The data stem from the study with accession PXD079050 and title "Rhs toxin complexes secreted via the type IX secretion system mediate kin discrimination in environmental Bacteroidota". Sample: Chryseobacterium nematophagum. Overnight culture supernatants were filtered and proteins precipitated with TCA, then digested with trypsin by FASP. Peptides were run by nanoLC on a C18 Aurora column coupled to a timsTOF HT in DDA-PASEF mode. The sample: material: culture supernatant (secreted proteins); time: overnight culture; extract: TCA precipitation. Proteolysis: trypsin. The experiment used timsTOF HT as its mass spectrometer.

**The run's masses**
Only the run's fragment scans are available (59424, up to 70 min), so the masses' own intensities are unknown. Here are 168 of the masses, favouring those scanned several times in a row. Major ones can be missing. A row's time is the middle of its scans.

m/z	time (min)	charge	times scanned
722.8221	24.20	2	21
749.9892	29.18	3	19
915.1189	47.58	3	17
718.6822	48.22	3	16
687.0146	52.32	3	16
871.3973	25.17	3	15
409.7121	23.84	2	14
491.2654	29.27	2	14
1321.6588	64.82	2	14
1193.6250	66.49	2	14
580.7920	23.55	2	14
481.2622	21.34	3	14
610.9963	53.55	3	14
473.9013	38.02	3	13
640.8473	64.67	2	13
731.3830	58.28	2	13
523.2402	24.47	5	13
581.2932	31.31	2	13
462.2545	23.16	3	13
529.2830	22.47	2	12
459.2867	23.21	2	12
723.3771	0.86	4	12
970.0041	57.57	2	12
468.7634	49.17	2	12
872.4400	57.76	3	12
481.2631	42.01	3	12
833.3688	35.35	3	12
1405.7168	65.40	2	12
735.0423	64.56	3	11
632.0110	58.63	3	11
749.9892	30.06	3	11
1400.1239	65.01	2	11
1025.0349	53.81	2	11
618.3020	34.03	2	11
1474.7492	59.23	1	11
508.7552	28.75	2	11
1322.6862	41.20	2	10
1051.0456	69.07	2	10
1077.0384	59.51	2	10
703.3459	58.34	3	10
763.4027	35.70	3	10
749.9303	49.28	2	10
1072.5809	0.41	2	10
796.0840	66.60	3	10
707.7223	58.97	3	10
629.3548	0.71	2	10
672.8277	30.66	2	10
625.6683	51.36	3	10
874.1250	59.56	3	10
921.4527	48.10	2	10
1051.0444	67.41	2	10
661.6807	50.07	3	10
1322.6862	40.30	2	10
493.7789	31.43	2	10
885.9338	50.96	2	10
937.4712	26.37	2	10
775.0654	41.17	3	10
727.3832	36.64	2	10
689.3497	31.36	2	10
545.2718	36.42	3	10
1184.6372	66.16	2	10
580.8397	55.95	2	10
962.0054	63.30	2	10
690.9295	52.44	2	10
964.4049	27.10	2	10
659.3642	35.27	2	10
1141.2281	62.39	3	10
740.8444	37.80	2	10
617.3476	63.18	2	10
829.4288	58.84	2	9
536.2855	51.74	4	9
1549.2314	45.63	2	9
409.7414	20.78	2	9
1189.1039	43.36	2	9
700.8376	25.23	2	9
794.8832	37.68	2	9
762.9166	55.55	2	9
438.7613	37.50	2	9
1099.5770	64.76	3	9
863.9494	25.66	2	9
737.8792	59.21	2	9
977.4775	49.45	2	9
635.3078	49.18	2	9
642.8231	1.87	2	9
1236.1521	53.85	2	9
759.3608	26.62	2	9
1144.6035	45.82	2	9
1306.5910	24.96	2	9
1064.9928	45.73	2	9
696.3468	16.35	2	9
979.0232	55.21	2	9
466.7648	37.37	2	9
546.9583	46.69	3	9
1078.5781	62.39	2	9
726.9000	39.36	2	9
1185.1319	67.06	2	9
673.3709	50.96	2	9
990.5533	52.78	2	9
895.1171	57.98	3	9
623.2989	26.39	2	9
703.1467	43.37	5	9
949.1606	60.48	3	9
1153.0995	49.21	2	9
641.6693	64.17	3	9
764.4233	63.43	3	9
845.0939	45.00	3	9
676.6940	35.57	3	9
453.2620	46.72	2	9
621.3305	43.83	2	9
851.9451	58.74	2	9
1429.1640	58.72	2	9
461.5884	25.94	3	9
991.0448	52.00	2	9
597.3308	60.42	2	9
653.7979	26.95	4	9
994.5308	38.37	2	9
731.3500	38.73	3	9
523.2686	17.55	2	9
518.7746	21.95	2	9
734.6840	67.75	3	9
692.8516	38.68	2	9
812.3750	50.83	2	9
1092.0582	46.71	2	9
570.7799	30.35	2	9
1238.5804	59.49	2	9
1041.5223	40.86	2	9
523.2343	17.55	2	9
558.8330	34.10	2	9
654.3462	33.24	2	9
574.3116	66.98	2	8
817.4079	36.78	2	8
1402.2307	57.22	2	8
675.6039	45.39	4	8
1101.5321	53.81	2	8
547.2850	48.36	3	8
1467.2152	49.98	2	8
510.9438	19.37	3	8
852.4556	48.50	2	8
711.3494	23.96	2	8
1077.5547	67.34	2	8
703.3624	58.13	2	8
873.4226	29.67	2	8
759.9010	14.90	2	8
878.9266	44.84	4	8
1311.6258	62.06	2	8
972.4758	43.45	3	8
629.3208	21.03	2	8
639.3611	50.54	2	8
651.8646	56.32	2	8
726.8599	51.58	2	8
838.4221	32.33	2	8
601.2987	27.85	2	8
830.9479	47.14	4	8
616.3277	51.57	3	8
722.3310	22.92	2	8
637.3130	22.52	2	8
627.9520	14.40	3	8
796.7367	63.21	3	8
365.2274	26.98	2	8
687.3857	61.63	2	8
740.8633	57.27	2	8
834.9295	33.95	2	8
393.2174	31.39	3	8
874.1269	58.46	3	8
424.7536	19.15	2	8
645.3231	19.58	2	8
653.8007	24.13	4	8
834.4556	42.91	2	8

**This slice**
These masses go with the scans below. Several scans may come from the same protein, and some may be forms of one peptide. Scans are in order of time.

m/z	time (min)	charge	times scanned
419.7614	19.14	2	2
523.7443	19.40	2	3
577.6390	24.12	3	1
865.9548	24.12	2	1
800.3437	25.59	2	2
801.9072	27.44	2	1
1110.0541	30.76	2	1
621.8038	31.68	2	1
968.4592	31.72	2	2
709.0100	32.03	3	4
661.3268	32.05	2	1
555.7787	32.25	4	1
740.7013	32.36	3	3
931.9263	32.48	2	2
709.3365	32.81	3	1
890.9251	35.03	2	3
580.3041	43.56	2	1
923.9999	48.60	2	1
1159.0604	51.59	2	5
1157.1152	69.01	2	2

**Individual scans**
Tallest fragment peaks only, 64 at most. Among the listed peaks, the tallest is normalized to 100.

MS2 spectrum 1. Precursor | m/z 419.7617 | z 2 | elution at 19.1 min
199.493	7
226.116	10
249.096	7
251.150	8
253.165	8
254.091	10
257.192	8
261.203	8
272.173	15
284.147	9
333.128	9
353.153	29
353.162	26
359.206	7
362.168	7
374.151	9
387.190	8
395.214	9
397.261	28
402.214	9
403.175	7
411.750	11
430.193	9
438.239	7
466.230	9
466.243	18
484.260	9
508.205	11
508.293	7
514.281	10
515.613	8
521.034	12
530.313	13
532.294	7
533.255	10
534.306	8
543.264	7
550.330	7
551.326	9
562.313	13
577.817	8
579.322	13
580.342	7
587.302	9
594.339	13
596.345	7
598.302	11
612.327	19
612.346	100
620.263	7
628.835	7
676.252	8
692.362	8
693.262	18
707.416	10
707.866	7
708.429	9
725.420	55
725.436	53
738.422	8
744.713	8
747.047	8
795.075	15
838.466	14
Peptide: unassigned

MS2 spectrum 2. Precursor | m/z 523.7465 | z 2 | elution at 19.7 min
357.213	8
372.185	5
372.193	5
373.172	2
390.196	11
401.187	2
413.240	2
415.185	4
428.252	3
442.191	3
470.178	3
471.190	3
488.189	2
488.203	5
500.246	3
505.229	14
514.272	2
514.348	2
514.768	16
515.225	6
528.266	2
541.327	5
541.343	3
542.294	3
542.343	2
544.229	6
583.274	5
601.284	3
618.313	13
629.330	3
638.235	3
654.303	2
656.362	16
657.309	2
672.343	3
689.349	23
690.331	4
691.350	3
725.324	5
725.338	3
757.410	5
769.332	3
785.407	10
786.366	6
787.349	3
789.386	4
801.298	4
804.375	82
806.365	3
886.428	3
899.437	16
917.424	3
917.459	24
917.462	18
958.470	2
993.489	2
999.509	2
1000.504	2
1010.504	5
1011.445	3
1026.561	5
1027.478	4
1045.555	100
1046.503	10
Peptide: ELGEDLENK - highly likely, 90%
Source protein: 6-carboxy-5,6,7,8-tetrahydropterin synthase (queD, A0A3M7L8U2)
Fragment assignments:
| m/z | ion |
|---|---|
| 372.185 | y3-H2O |
| 373.172 | y3-NH3 |
| 390.196 | y3 |
| 415.185 | int. LGED |
| 544.229 | b5 |
| 601.284 | y5-NH3 |
| 618.313 | y5 |
| 657.309 | b6 |
| 786.366 | b7 |
| 787.349 | y7-NH3 |
| 804.375 | y7 |
| 899.437 | y8-H2O |
| 917.459 | y8 |
| 1046.503 | precursor |

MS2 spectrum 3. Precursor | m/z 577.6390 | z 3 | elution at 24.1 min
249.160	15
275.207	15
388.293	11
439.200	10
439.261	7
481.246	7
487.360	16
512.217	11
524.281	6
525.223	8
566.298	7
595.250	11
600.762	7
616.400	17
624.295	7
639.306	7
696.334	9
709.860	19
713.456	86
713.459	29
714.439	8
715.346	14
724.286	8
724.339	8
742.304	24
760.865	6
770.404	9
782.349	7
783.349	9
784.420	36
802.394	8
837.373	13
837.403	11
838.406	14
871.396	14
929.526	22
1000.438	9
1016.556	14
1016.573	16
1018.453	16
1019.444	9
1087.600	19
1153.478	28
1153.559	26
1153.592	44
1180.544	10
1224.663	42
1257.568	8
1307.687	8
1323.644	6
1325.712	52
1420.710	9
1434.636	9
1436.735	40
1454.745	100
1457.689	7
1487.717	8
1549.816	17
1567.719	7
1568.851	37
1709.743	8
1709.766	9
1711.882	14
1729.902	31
Peptide: YLETHASSEPEVLKK - almost certain, 99%
Source protein: O-methyltransferase (D1631_17660, A0A3M7TKU2)
Fragment assignments:
| m/z | ion |
|---|---|
| 249.160 | a2 |
| 275.207 | y2 |
| 388.293 | y3 |
| 487.360 | y4 |
| 616.400 | y5 |
| 713.456 | y6 |
| 715.346 | b6 |
| 784.420 | y14++ |
| 871.396 | b8-H2O |
| 929.526 | y8 |
| 1000.438 | b9-H2O |
| 1016.556 | y9 |
| 1018.453 | b9 |
| 1087.600 | y10 |
| 1224.663 | y11 |
| 1307.687 | y12-H2O |
| 1325.712 | y12 |
| 1436.735 | y13-H2O |
| 1454.745 | y13 |
| 1549.816 | y14-H2O |

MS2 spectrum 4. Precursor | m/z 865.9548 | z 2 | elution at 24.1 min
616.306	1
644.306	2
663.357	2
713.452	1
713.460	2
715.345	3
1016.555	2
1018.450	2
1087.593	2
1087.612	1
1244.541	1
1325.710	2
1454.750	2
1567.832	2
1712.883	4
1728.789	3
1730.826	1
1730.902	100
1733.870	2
The same neutral mass as scan 3, at another charge and at about the same time. Recurring here: scan 3's b6, b9, y6, y9, y10, y12 and y13.
Peptide: YLETHASSEPEVLKK - almost certain, 99%
Source protein: O-methyltransferase (D1631_17660, A0A3M7TKU2)
Fragment assignments:
| m/z | ion |
|---|---|
| 616.306 | a5 |
| 644.306 | b5 |
| 663.357 | y12++ |
| 713.452 | y6 |
| 715.345 | b6 |
| 1016.555 | y9 |
| 1018.450 | b9 |
| 1087.593 | y10 |
| 1244.541 | b11 |
| 1325.710 | y12 |
| 1454.750 | y13 |
| 1567.832 | y14 |
| 1730.902 | precursor |

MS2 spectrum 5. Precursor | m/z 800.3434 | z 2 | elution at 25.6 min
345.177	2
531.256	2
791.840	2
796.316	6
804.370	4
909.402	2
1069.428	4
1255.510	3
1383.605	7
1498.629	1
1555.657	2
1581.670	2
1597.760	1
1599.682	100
Peptide: TDKWC[Carbamidomethyl]IGC[Carbamidomethyl]TDESK - almost certain, 99%
Source protein: Superoxide dismutase family protein (D1631_03185, A0A3M7TDQ3)
Fragment assignments:
| m/z | ion |
|---|---|
| 345.177 | b3 |
| 531.256 | b4 |
| 796.316 | y7 |
| 804.370 | b6 |
| 909.402 | y8 |
| 1069.428 | y9 |
| 1255.510 | y10 |
| 1383.605 | y11 |
| 1498.629 | y12 |
| 1599.682 | precursor |

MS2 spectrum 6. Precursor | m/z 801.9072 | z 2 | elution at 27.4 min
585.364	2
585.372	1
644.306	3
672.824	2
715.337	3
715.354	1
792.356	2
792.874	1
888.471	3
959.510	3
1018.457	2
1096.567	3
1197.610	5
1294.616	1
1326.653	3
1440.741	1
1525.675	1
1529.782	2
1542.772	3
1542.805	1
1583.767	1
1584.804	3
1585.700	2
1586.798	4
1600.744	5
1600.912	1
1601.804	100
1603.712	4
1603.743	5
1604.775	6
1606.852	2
Relative to scan 4, this peptide measures about 128.10 Da lighter. Shared peaks include that scan's b5, b6 and b9. Shifted by that mass: that scan's y6 to 585.364 (y5 here), y9 to 888.471 (y8 here), y10 to 959.510 (y9 here), y12 to 1197.610 (y11 here), y13 to 1326.653 (y12 here).
Peptide: YLETHASSEPEVLK - highly likely, 90%
Source protein: O-methyltransferase (D1631_17660, A0A3M7TKU2)
Fragment assignments:
| m/z | ion |
|---|---|
| 585.364 | y5 |
| 644.306 | b5 |
| 715.337 | b6 |
| 888.471 | y8 |
| 959.510 | y9 |
| 1018.457 | b9 |
| 1096.567 | y10 |
| 1197.610 | y11 |
| 1326.653 | y12 |

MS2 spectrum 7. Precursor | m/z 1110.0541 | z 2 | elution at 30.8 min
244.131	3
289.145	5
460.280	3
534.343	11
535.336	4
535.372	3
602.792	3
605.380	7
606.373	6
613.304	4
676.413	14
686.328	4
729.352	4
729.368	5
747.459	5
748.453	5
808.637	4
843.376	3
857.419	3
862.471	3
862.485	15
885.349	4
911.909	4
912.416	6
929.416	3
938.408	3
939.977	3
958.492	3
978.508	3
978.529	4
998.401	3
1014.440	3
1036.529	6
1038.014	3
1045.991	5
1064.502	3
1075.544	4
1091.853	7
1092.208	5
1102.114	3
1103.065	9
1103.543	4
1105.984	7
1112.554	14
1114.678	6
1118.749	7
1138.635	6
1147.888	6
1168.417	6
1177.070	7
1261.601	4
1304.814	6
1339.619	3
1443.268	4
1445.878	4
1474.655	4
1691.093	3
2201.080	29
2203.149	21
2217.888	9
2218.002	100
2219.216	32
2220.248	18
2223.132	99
Peptide: GLIIHAAADDFHTQPTGNAGGR - highly likely, 90%
Source protein: Superoxide dismutase family protein (D1631_03185, A0A3M7TDQ3)
Fragment assignments:
| m/z | ion |
|---|---|
| 534.343 | b5 |
| 605.380 | b6 |
| 613.304 | y12-NH3++ |
| 676.413 | b7 |
| 729.368 | y8 |
| 747.459 | b8 |
| 843.376 | y17++ |
| 857.419 | y9 |
| 862.485 | b9 |
| 911.909 | y18++ |
| 912.416 | y18++ isotope |
| 958.492 | y10 |
| 1339.619 | y13-H2O |

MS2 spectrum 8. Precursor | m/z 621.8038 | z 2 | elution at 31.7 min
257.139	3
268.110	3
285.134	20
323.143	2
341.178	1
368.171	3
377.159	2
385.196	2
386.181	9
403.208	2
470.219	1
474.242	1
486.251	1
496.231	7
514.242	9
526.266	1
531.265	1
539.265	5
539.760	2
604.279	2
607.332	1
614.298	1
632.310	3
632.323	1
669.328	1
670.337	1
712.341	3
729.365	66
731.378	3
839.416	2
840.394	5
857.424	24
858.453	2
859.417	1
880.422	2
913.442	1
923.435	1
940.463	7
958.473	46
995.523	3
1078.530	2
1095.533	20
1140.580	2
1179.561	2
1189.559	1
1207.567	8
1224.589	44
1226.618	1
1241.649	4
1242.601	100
Compared with scan 7, this peptide measures about 976.50 Da lighter. The peaks in common include that scan's y8, y9 and y10.
Peptide: FHTQPTGNAGGR - almost certain, 99%
Source protein: Superoxide dismutase family protein (D1631_03185, A0A3M7TDQ3)
Fragment assignments:
| m/z | ion |
|---|---|
| 257.139 | a2 |
| 285.134 | b2 |
| 368.171 | b3-H2O |
| 386.181 | b3 |
| 474.242 | y5 |
| 496.231 | b4-H2O |
| 514.242 | b4 |
| 531.265 | y6 |
| 539.265 | y11-H2O++ |
| 539.760 | y11-NH3++ |
| 614.298 | y7-H2O |
| 632.310 | y7 |
| 712.341 | b6 |
| 729.365 | y8 |
| 839.416 | y9-H2O |
| 840.394 | y9-NH3 |
| 857.424 | y9 |
| 940.463 | y10-H2O |
| 958.473 | y10 |
| 1095.533 | y11 |
| 1242.601 | precursor |

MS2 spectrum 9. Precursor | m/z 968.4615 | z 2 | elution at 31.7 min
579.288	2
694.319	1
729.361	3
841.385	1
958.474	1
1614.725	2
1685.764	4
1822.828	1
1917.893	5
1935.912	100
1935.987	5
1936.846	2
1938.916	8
Compared with scan 7, this peptide measures about 283.19 Da lighter. The peaks in common include scan 7's y8 and y10. Shifted by that mass: scan 7's b9 to 579.288 (b6 here).
Peptide: IHAAADDFHTQPTGNAGGR - highly likely, 90%
Source protein: Superoxide dismutase family protein (D1631_03185, A0A3M7TDQ3)
Fragment assignments:
| m/z | ion |
|---|---|
| 579.288 | b6 |
| 694.319 | b7 |
| 729.361 | y8 |
| 841.385 | b8 |
| 958.474 | y10 |
| 1614.725 | y16 |
| 1685.764 | y17 |
| 1822.828 | y18 |
| 1935.912 | precursor |

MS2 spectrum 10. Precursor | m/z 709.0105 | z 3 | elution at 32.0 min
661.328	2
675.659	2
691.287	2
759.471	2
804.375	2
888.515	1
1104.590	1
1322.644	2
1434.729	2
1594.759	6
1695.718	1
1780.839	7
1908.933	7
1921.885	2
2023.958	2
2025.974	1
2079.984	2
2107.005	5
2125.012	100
Compared with scan 5, this peptide measures about 525.34 Da heavier. Recurring here: scan 5's b6. Shifted by that mass: that scan's y8 to 1434.729 (y13 here), y9 to 1594.759 (y14 here), y10 to 1780.839 (y15 here), y11 to 1908.933 (y16 here), y12 to 2023.958 (y17 here).
Peptide: TDKWC[Carbamidomethyl]IGC[Carbamidomethyl]TDESKNIIGK - almost certain, 99%
Source protein: Superoxide dismutase family protein (D1631_03185, A0A3M7TDQ3)
Fragment assignments:
| m/z | ion |
|---|---|
| 661.328 | y12++ |
| 691.287 | b5 |
| 759.471 | y7 |
| 804.375 | b6 |
| 888.515 | y8 |
| 1104.590 | y10 |
| 1434.729 | y13 |
| 1594.759 | y14 |
| 1695.718 | b14 |
| 1780.839 | y15 |
| 1908.933 | y16 |
| 1921.885 | b16 |
| 2023.958 | y17 |
| 2125.012 | precursor |

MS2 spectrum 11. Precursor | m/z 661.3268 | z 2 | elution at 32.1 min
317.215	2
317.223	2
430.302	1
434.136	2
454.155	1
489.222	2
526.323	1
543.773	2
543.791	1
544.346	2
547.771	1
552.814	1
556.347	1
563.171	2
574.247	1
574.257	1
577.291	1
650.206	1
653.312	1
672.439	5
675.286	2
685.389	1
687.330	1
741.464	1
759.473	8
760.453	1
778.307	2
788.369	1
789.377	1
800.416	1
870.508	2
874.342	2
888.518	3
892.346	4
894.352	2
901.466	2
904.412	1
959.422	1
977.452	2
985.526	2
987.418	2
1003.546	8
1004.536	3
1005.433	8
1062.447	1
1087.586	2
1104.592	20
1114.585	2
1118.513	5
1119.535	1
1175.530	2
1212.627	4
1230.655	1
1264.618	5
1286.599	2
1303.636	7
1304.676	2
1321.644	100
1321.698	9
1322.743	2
Relative to scan 10, the neutral mass is about 803.37 Da lighter. The peaks in common include scan 10's y7, y8 and y10. Shifted by that mass: that scan's b14 to 892.346 (b8 here), b16 to 1118.513 (b10 here).
Peptide: GC[Carbamidomethyl]TDESKNIIGK - almost certain, 99%
Source protein: Superoxide dismutase family protein (D1631_03185, A0A3M7TDQ3)
Fragment assignments:
| m/z | ion |
|---|---|
| 317.215 | y3 |
| 430.302 | y4 |
| 434.136 | b4 |
| 543.791 | y10-H2O++ |
| 544.346 | y5 |
| 563.171 | b5 |
| 650.206 | b6 |
| 672.439 | y6 |
| 741.464 | y7-H2O |
| 759.473 | y7 |
| 778.307 | b7 |
| 870.508 | y8-H2O |
| 874.342 | b8-H2O |
| 888.518 | y8 |
| 892.346 | b8 |
| 985.526 | y9-H2O |
| 987.418 | b9-H2O |
| 1003.546 | y9 |
| 1005.433 | b9 |
| 1104.592 | y10 |
| 1118.513 | b10 |
| 1175.530 | b11 |
| 1264.618 | y11 |
| 1321.644 | precursor |

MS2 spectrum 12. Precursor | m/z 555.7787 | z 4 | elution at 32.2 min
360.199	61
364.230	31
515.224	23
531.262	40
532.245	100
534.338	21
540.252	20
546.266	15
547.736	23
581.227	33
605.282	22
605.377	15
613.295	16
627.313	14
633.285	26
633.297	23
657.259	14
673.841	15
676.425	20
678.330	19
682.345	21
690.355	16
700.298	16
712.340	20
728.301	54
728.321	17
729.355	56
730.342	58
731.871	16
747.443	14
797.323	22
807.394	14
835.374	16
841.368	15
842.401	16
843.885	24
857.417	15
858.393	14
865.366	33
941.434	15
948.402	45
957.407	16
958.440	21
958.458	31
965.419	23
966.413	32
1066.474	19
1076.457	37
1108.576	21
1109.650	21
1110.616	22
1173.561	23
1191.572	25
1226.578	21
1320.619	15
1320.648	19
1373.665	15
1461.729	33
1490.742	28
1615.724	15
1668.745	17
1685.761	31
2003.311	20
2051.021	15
Relative to scan 7, this peptide measures about 0.99 Da heavier. Recurring here: scan 7's b5, b6, b7 and b8. Shifted by that mass, divided by the ion's charge: scan 7's y9 to 858.393, y17++ to 843.885.
Peptide: GLIIHAAADDFHTQPTGN[Deamidated]AGGR - highly likely, 85%
Source protein: Superoxide dismutase family protein (D1631_03185, A0A3M7TDQ3)
Fragment assignments:
| m/z | ion |
|---|---|
| 360.199 | y4 |
| 515.224 | y6-NH3 |
| 532.245 | y6 |
| 534.338 | b5 |
| 540.252 | y11-NH3++ |
| 605.377 | b6 |
| 613.295 | y12-H2O++ |
| 633.297 | y7 |
| 676.425 | b7 |
| 712.340 | y8-H2O |
| 728.321 | y14-H2O++ |
| 730.342 | y8 |
| 747.443 | b8 |
| 835.374 | y17-NH3++ |
| 841.368 | y9-NH3 |
| 843.885 | y17++ |
| 858.393 | y9 |
| 941.434 | y10-H2O |
| 1226.578 | y12-NH3 |
| 1490.742 | b14 |
| 1615.724 | y16 |
| 1668.745 | y17-H2O |

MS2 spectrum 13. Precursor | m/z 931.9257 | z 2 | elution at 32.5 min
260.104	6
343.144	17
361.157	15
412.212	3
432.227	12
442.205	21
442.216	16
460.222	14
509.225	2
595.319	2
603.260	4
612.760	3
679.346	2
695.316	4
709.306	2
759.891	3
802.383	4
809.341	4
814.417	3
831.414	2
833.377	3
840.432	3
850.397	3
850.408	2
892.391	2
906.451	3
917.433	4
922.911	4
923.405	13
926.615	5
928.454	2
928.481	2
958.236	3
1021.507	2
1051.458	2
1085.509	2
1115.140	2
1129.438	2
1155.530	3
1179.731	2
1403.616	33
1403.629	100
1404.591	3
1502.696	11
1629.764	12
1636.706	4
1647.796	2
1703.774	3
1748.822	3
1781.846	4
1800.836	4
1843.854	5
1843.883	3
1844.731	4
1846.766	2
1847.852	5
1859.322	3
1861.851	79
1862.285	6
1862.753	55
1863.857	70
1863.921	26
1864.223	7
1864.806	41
Peptide: unknown

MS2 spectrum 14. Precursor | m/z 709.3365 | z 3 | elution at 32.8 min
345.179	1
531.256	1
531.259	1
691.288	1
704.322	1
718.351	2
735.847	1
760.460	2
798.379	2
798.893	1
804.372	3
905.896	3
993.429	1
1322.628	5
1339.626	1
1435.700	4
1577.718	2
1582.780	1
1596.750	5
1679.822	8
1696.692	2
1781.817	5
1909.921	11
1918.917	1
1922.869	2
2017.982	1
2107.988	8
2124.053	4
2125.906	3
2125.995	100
Against scan 10, the neutral mass is about 0.98 Da heavier. The peaks in common include scan 10's b5 and b6. Shifted by that mass: scan 10's b14 to 1696.692, b16 to 1922.869, y7 to 760.460, y13 to 1435.700, y15 to 1781.817.
Peptide: TDKWC[Carbamidomethyl]IGC[Carbamidomethyl]TDESKN[Deamidated]IIGK - highly likely, 85%
Source protein: Superoxide dismutase family protein (D1631_03185, A0A3M7TDQ3)
Fragment assignments:
| m/z | ion |
|---|---|
| 345.179 | b3 |
| 531.256 | b4 |
| 691.288 | b5 |
| 718.351 | y13++ |
| 760.460 | y7 |
| 798.379 | y14++ |
| 804.372 | b6 |
| 1322.628 | y12 |
| 1435.700 | y13 |
| 1577.718 | y14-H2O |
| 1696.692 | b14 |
| 1781.817 | y15 |
| 1909.921 | y16 |
| 1922.869 | b16 |
| 2125.995 | precursor |

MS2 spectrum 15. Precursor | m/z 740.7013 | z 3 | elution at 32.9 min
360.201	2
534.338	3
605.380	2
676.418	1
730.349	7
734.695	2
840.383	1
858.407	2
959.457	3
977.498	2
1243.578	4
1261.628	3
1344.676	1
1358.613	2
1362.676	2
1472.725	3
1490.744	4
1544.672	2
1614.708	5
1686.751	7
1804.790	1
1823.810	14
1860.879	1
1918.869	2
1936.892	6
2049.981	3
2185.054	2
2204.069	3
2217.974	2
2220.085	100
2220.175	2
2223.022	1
Same neutral mass as scan 12, at another charge. The peaks in common include scan 12's b5, b6, b7, b14, y4, y8 and y9.
Peptide: GLIIHAAADDFHTQPTGN[Deamidated]AGGR - highly likely, 95%
Source protein: Superoxide dismutase family protein (D1631_03185, A0A3M7TDQ3)
Fragment assignments:
| m/z | ion |
|---|---|
| 360.201 | y4 |
| 534.338 | b5 |
| 605.380 | b6 |
| 676.418 | b7 |
| 730.349 | y8 |
| 734.695 | precursor-H2O+++ |
| 858.407 | y9 |
| 959.457 | y10 |
| 977.498 | b10 |
| 1243.578 | y12 |
| 1261.628 | b12 |
| 1344.676 | b13-H2O |
| 1358.613 | y13 |
| 1362.676 | b13 |
| 1472.725 | b14-H2O |
| 1490.744 | b14 |
| 1544.672 | y15 |
| 1686.751 | y17 |
| 1823.810 | y18 |
| 1860.879 | b18 |
| 1918.869 | y19-H2O |
| 1936.892 | y19 |
| 2049.981 | y20 |
| 2220.085 | precursor |

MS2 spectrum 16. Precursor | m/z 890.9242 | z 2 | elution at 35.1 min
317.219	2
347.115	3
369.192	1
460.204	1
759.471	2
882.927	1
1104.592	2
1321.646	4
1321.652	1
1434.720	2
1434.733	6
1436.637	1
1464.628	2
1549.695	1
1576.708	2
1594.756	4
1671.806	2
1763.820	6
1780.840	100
Compared with scan 10, this peptide measures about 344.18 Da lighter. Recurring here: that scan's y7, y10, y13 and y14. Moved by the same mass: scan 10's b5 to 347.115 (b2 here), b6 to 460.204 (b3 here).
Peptide: WC[Carbamidomethyl]IGC[Carbamidomethyl]TDESKNIIGK - highly likely, 90%
Source protein: Superoxide dismutase family protein (D1631_03185, A0A3M7TDQ3)
Fragment assignments:
| m/z | ion |
|---|---|
| 317.219 | y3 |
| 347.115 | b2 |
| 460.204 | b3 |
| 759.471 | y7 |
| 1104.592 | y10 |
| 1321.646 | y12 |
| 1434.720 | y13 |
| 1436.637 | a12 |
| 1464.628 | b12 |
| 1594.756 | y14 |
| 1780.840 | precursor |

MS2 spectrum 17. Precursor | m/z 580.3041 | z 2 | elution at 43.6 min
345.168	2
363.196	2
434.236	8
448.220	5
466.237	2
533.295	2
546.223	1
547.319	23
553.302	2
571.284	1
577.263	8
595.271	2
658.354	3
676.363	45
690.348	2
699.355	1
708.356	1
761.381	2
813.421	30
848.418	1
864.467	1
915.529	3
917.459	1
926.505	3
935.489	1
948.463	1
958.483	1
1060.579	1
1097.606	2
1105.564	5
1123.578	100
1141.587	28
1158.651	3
Peptide: unknown

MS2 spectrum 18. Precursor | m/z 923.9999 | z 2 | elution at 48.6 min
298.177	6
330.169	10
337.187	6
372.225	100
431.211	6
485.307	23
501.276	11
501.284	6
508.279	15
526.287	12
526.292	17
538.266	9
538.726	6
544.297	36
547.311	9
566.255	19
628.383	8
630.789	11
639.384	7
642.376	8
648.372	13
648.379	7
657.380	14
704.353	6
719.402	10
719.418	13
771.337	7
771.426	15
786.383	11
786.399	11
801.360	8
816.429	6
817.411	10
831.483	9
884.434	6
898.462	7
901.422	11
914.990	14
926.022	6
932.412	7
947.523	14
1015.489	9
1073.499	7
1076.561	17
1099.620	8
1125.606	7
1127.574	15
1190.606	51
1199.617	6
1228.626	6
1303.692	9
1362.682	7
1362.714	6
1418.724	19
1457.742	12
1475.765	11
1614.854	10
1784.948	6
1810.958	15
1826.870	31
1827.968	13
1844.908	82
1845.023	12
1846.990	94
Peptide: ITTLDINEDLAYIPQK - almost certain, 99%
Source protein: O-methyltransferase (D1631_17660, A0A3M7TKU2)
Fragment assignments:
| m/z | ion |
|---|---|
| 298.177 | b3-H2O |
| 330.169 | int. TLD |
| 372.225 | y3 |
| 485.307 | y4 |
| 526.287 | b5-H2O |
| 544.297 | b5 |
| 648.372 | y5 |
| 657.380 | b6 |
| 719.402 | y6 |
| 771.426 | b7 |
| 914.990 | precursor-H2O++ |
| 947.523 | y8 |
| 1015.489 | b9 |
| 1076.561 | y9 |
| 1190.606 | y10 |
| 1199.617 | b11 |
| 1303.692 | y11 |
| 1362.682 | b12 |
| 1418.724 | y12 |
| 1457.742 | b13-H2O |
| 1475.765 | b13 |
| 1614.854 | y14-H2O |
| 1846.990 | precursor |

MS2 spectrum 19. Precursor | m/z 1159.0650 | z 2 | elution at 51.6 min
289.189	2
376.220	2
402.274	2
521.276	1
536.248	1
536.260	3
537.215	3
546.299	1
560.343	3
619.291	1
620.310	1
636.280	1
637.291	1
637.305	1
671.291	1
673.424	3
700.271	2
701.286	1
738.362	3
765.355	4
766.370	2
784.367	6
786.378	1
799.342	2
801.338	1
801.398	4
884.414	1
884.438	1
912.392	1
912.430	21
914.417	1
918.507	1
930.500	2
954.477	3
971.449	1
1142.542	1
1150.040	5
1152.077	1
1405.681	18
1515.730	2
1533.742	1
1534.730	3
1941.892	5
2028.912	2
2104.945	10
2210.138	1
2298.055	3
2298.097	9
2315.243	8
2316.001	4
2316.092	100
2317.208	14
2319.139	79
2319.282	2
Peptide: VIYC[Carbamidomethyl]TFQPTC[Carbamidomethyl]ENMLSAIAAK - almost certain, 99%
Source protein: 6-carboxy-5,6,7,8-tetrahydropterin synthase (queD, A0A3M7L8U2)
Fragment assignments:
| m/z | ion |
|---|---|
| 289.189 | y3 |
| 376.220 | b3 |
| 402.274 | y4 |
| 536.248 | b4 |
| 537.215 | int. C[Carbamidomethyl]TFQ |
| 560.343 | y6 |
| 619.291 | b5-H2O |
| 637.305 | b5 |
| 673.424 | y7 |
| 766.370 | b6-H2O |
| 784.367 | b6 |
| 884.438 | a7 |
| 912.430 | b7 |
| 918.507 | y9 |
| 971.449 | y17++ |
| 1150.040 | precursor-H2O++ |
| 1405.681 | y13 |
| 1515.730 | y14-H2O |
| 1533.742 | y14 |
| 1941.892 | y17 |
| 2028.912 | b17 |
| 2104.945 | y18 |

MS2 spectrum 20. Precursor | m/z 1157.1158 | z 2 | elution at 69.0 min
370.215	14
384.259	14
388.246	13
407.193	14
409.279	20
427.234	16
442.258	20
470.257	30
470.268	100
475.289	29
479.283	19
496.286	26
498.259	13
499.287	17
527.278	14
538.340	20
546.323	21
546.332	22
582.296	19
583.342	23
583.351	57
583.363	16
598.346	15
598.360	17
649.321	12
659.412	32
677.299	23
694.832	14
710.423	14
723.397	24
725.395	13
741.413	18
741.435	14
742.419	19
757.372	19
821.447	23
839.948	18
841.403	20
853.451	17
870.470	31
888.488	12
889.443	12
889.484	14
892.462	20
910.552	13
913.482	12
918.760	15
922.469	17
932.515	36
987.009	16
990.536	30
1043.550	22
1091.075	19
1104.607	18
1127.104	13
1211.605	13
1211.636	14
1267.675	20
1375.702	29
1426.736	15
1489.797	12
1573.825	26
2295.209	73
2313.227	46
Peptide: NILEIGTFTGYATLC[Carbamidomethyl]LASGLAK - almost certain, 99%
Source protein: O-methyltransferase (D1631_17660, A0A3M7TKU2)
Fragment assignments:
| m/z | ion |
|---|---|
| 407.193 | int. GTFT |
| 470.257 | b4 |
| 475.289 | y5 |
| 546.323 | y6 |
| 583.342 | b5 |
| 659.412 | y7 |
| 723.397 | b7-H2O |
| 741.413 | b7 |
| 870.470 | b8-H2O |
| 888.488 | b8 |
| 913.482 | y18-H2O++ |
| 922.469 | y18++ |
| 932.515 | y9 |
| 987.009 | y19++ |
| 1043.550 | y20++ |
| 1091.075 | y21-H2O++ |
| 1104.607 | y11 |
| 1267.675 | y12 |
| 2313.227 | precursor |

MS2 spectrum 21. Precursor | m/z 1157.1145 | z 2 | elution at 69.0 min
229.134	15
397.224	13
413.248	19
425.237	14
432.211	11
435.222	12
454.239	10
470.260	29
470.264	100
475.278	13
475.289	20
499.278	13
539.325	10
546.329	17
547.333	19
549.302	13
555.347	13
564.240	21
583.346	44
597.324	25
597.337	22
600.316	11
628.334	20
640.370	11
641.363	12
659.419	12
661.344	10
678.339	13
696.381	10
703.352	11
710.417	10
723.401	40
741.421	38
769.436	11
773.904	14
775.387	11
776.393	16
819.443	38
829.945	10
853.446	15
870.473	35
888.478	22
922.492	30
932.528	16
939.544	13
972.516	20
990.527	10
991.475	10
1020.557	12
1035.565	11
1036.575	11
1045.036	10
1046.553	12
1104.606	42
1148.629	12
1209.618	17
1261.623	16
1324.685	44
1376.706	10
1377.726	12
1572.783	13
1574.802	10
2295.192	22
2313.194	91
Same precursor as scan 20 and at about the same time. Shared peaks include that scan's b5, b7, b8, y5, y6, y7, y9 and y11.
Peptide: NILEIGTFTGYATLC[Carbamidomethyl]LASGLAK - almost certain, 99%
Source protein: O-methyltransferase (D1631_17660, A0A3M7TKU2)
Fragment assignments:
| m/z | ion |
|---|---|
| 470.260 | b4 |
| 475.289 | y5 |
| 546.329 | y6 |
| 583.346 | b5 |
| 640.370 | b6 |
| 659.419 | y7 |
| 723.401 | b7-H2O |
| 741.421 | b7 |
| 819.443 | y8 |
| 870.473 | b8-H2O |
| 888.478 | b8 |
| 922.492 | y18++ |
| 932.528 | y9 |
| 972.516 | b9-NH3 |
| 1046.553 | b10 |
| 1104.606 | y11 |
| 1209.618 | b11 |
| 1324.685 | y13 |
| 1572.783 | y15 |

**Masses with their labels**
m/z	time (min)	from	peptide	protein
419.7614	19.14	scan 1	unlabelled	-
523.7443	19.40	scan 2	ELGEDLENK	queD
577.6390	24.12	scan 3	YLETHASSEPEVLKK	O-methyltransferase (A0A3M7TKU2)
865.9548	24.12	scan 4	YLETHASSEPEVLKK	O-methyltransferase (A0A3M7TKU2)
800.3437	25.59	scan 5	TDKWC[Carbamidomethyl]IGC[Carbamidomethyl]TDESK	Superoxide dismutase family protein (A0A3M7TDQ3)
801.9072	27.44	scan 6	YLETHASSEPEVLK	O-methyltransferase (A0A3M7TKU2)
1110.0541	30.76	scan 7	GLIIHAAADDFHTQPTGNAGGR	Superoxide dismutase family protein (A0A3M7TDQ3)
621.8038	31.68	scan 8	FHTQPTGNAGGR	Superoxide dismutase family protein (A0A3M7TDQ3)
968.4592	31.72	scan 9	IHAAADDFHTQPTGNAGGR	Superoxide dismutase family protein (A0A3M7TDQ3)
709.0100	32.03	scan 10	TDKWC[Carbamidomethyl]IGC[Carbamidomethyl]TDESKNIIGK	Superoxide dismutase family protein (A0A3M7TDQ3)
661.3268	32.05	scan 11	GC[Carbamidomethyl]TDESKNIIGK	Superoxide dismutase family protein (A0A3M7TDQ3)
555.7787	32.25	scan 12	GLIIHAAADDFHTQPTGN[Deamidated]AGGR	Superoxide dismutase family protein (A0A3M7TDQ3)
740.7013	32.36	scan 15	GLIIHAAADDFHTQPTGN[Deamidated]AGGR	Superoxide dismutase family protein (A0A3M7TDQ3)
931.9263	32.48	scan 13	unlabelled	-
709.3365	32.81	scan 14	TDKWC[Carbamidomethyl]IGC[Carbamidomethyl]TDESKN[Deamidated]IIGK	Superoxide dismutase family protein (A0A3M7TDQ3)
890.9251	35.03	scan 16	WC[Carbamidomethyl]IGC[Carbamidomethyl]TDESKNIIGK	Superoxide dismutase family protein (A0A3M7TDQ3)
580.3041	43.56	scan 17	unlabelled	-
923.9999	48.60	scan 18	ITTLDINEDLAYIPQK	O-methyltransferase (A0A3M7TKU2)
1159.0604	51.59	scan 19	VIYC[Carbamidomethyl]TFQPTC[Carbamidomethyl]ENMLSAIAAK	queD
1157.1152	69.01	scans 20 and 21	NILEIGTFTGYATLC[Carbamidomethyl]LASGLAK	O-methyltransferase (A0A3M7TKU2)

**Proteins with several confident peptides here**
- Scans 2 and 19: 2 peptides of 6-carboxy-5,6,7,8-tetrahydropterin synthase (queD, A0A3M7L8U2). These scans cover residues 85-93 and 97-116 of its 148 residues.
- Scans 3, 4, 6, 18, 20 and 21: 4 peptides of O-methyltransferase (D1631_17660, A0A3M7TKU2). These scans cover residues 14-28, 63-84 and 88-103 of its 215 residues.
- Scans 5, 7, 8, 9, 10, 11, 12, 14, 15 and 16: 7 peptides of Superoxide dismutase family protein (D1631_03185, A0A3M7TDQ3). These scans cover residues 121-160 of its 167 residues.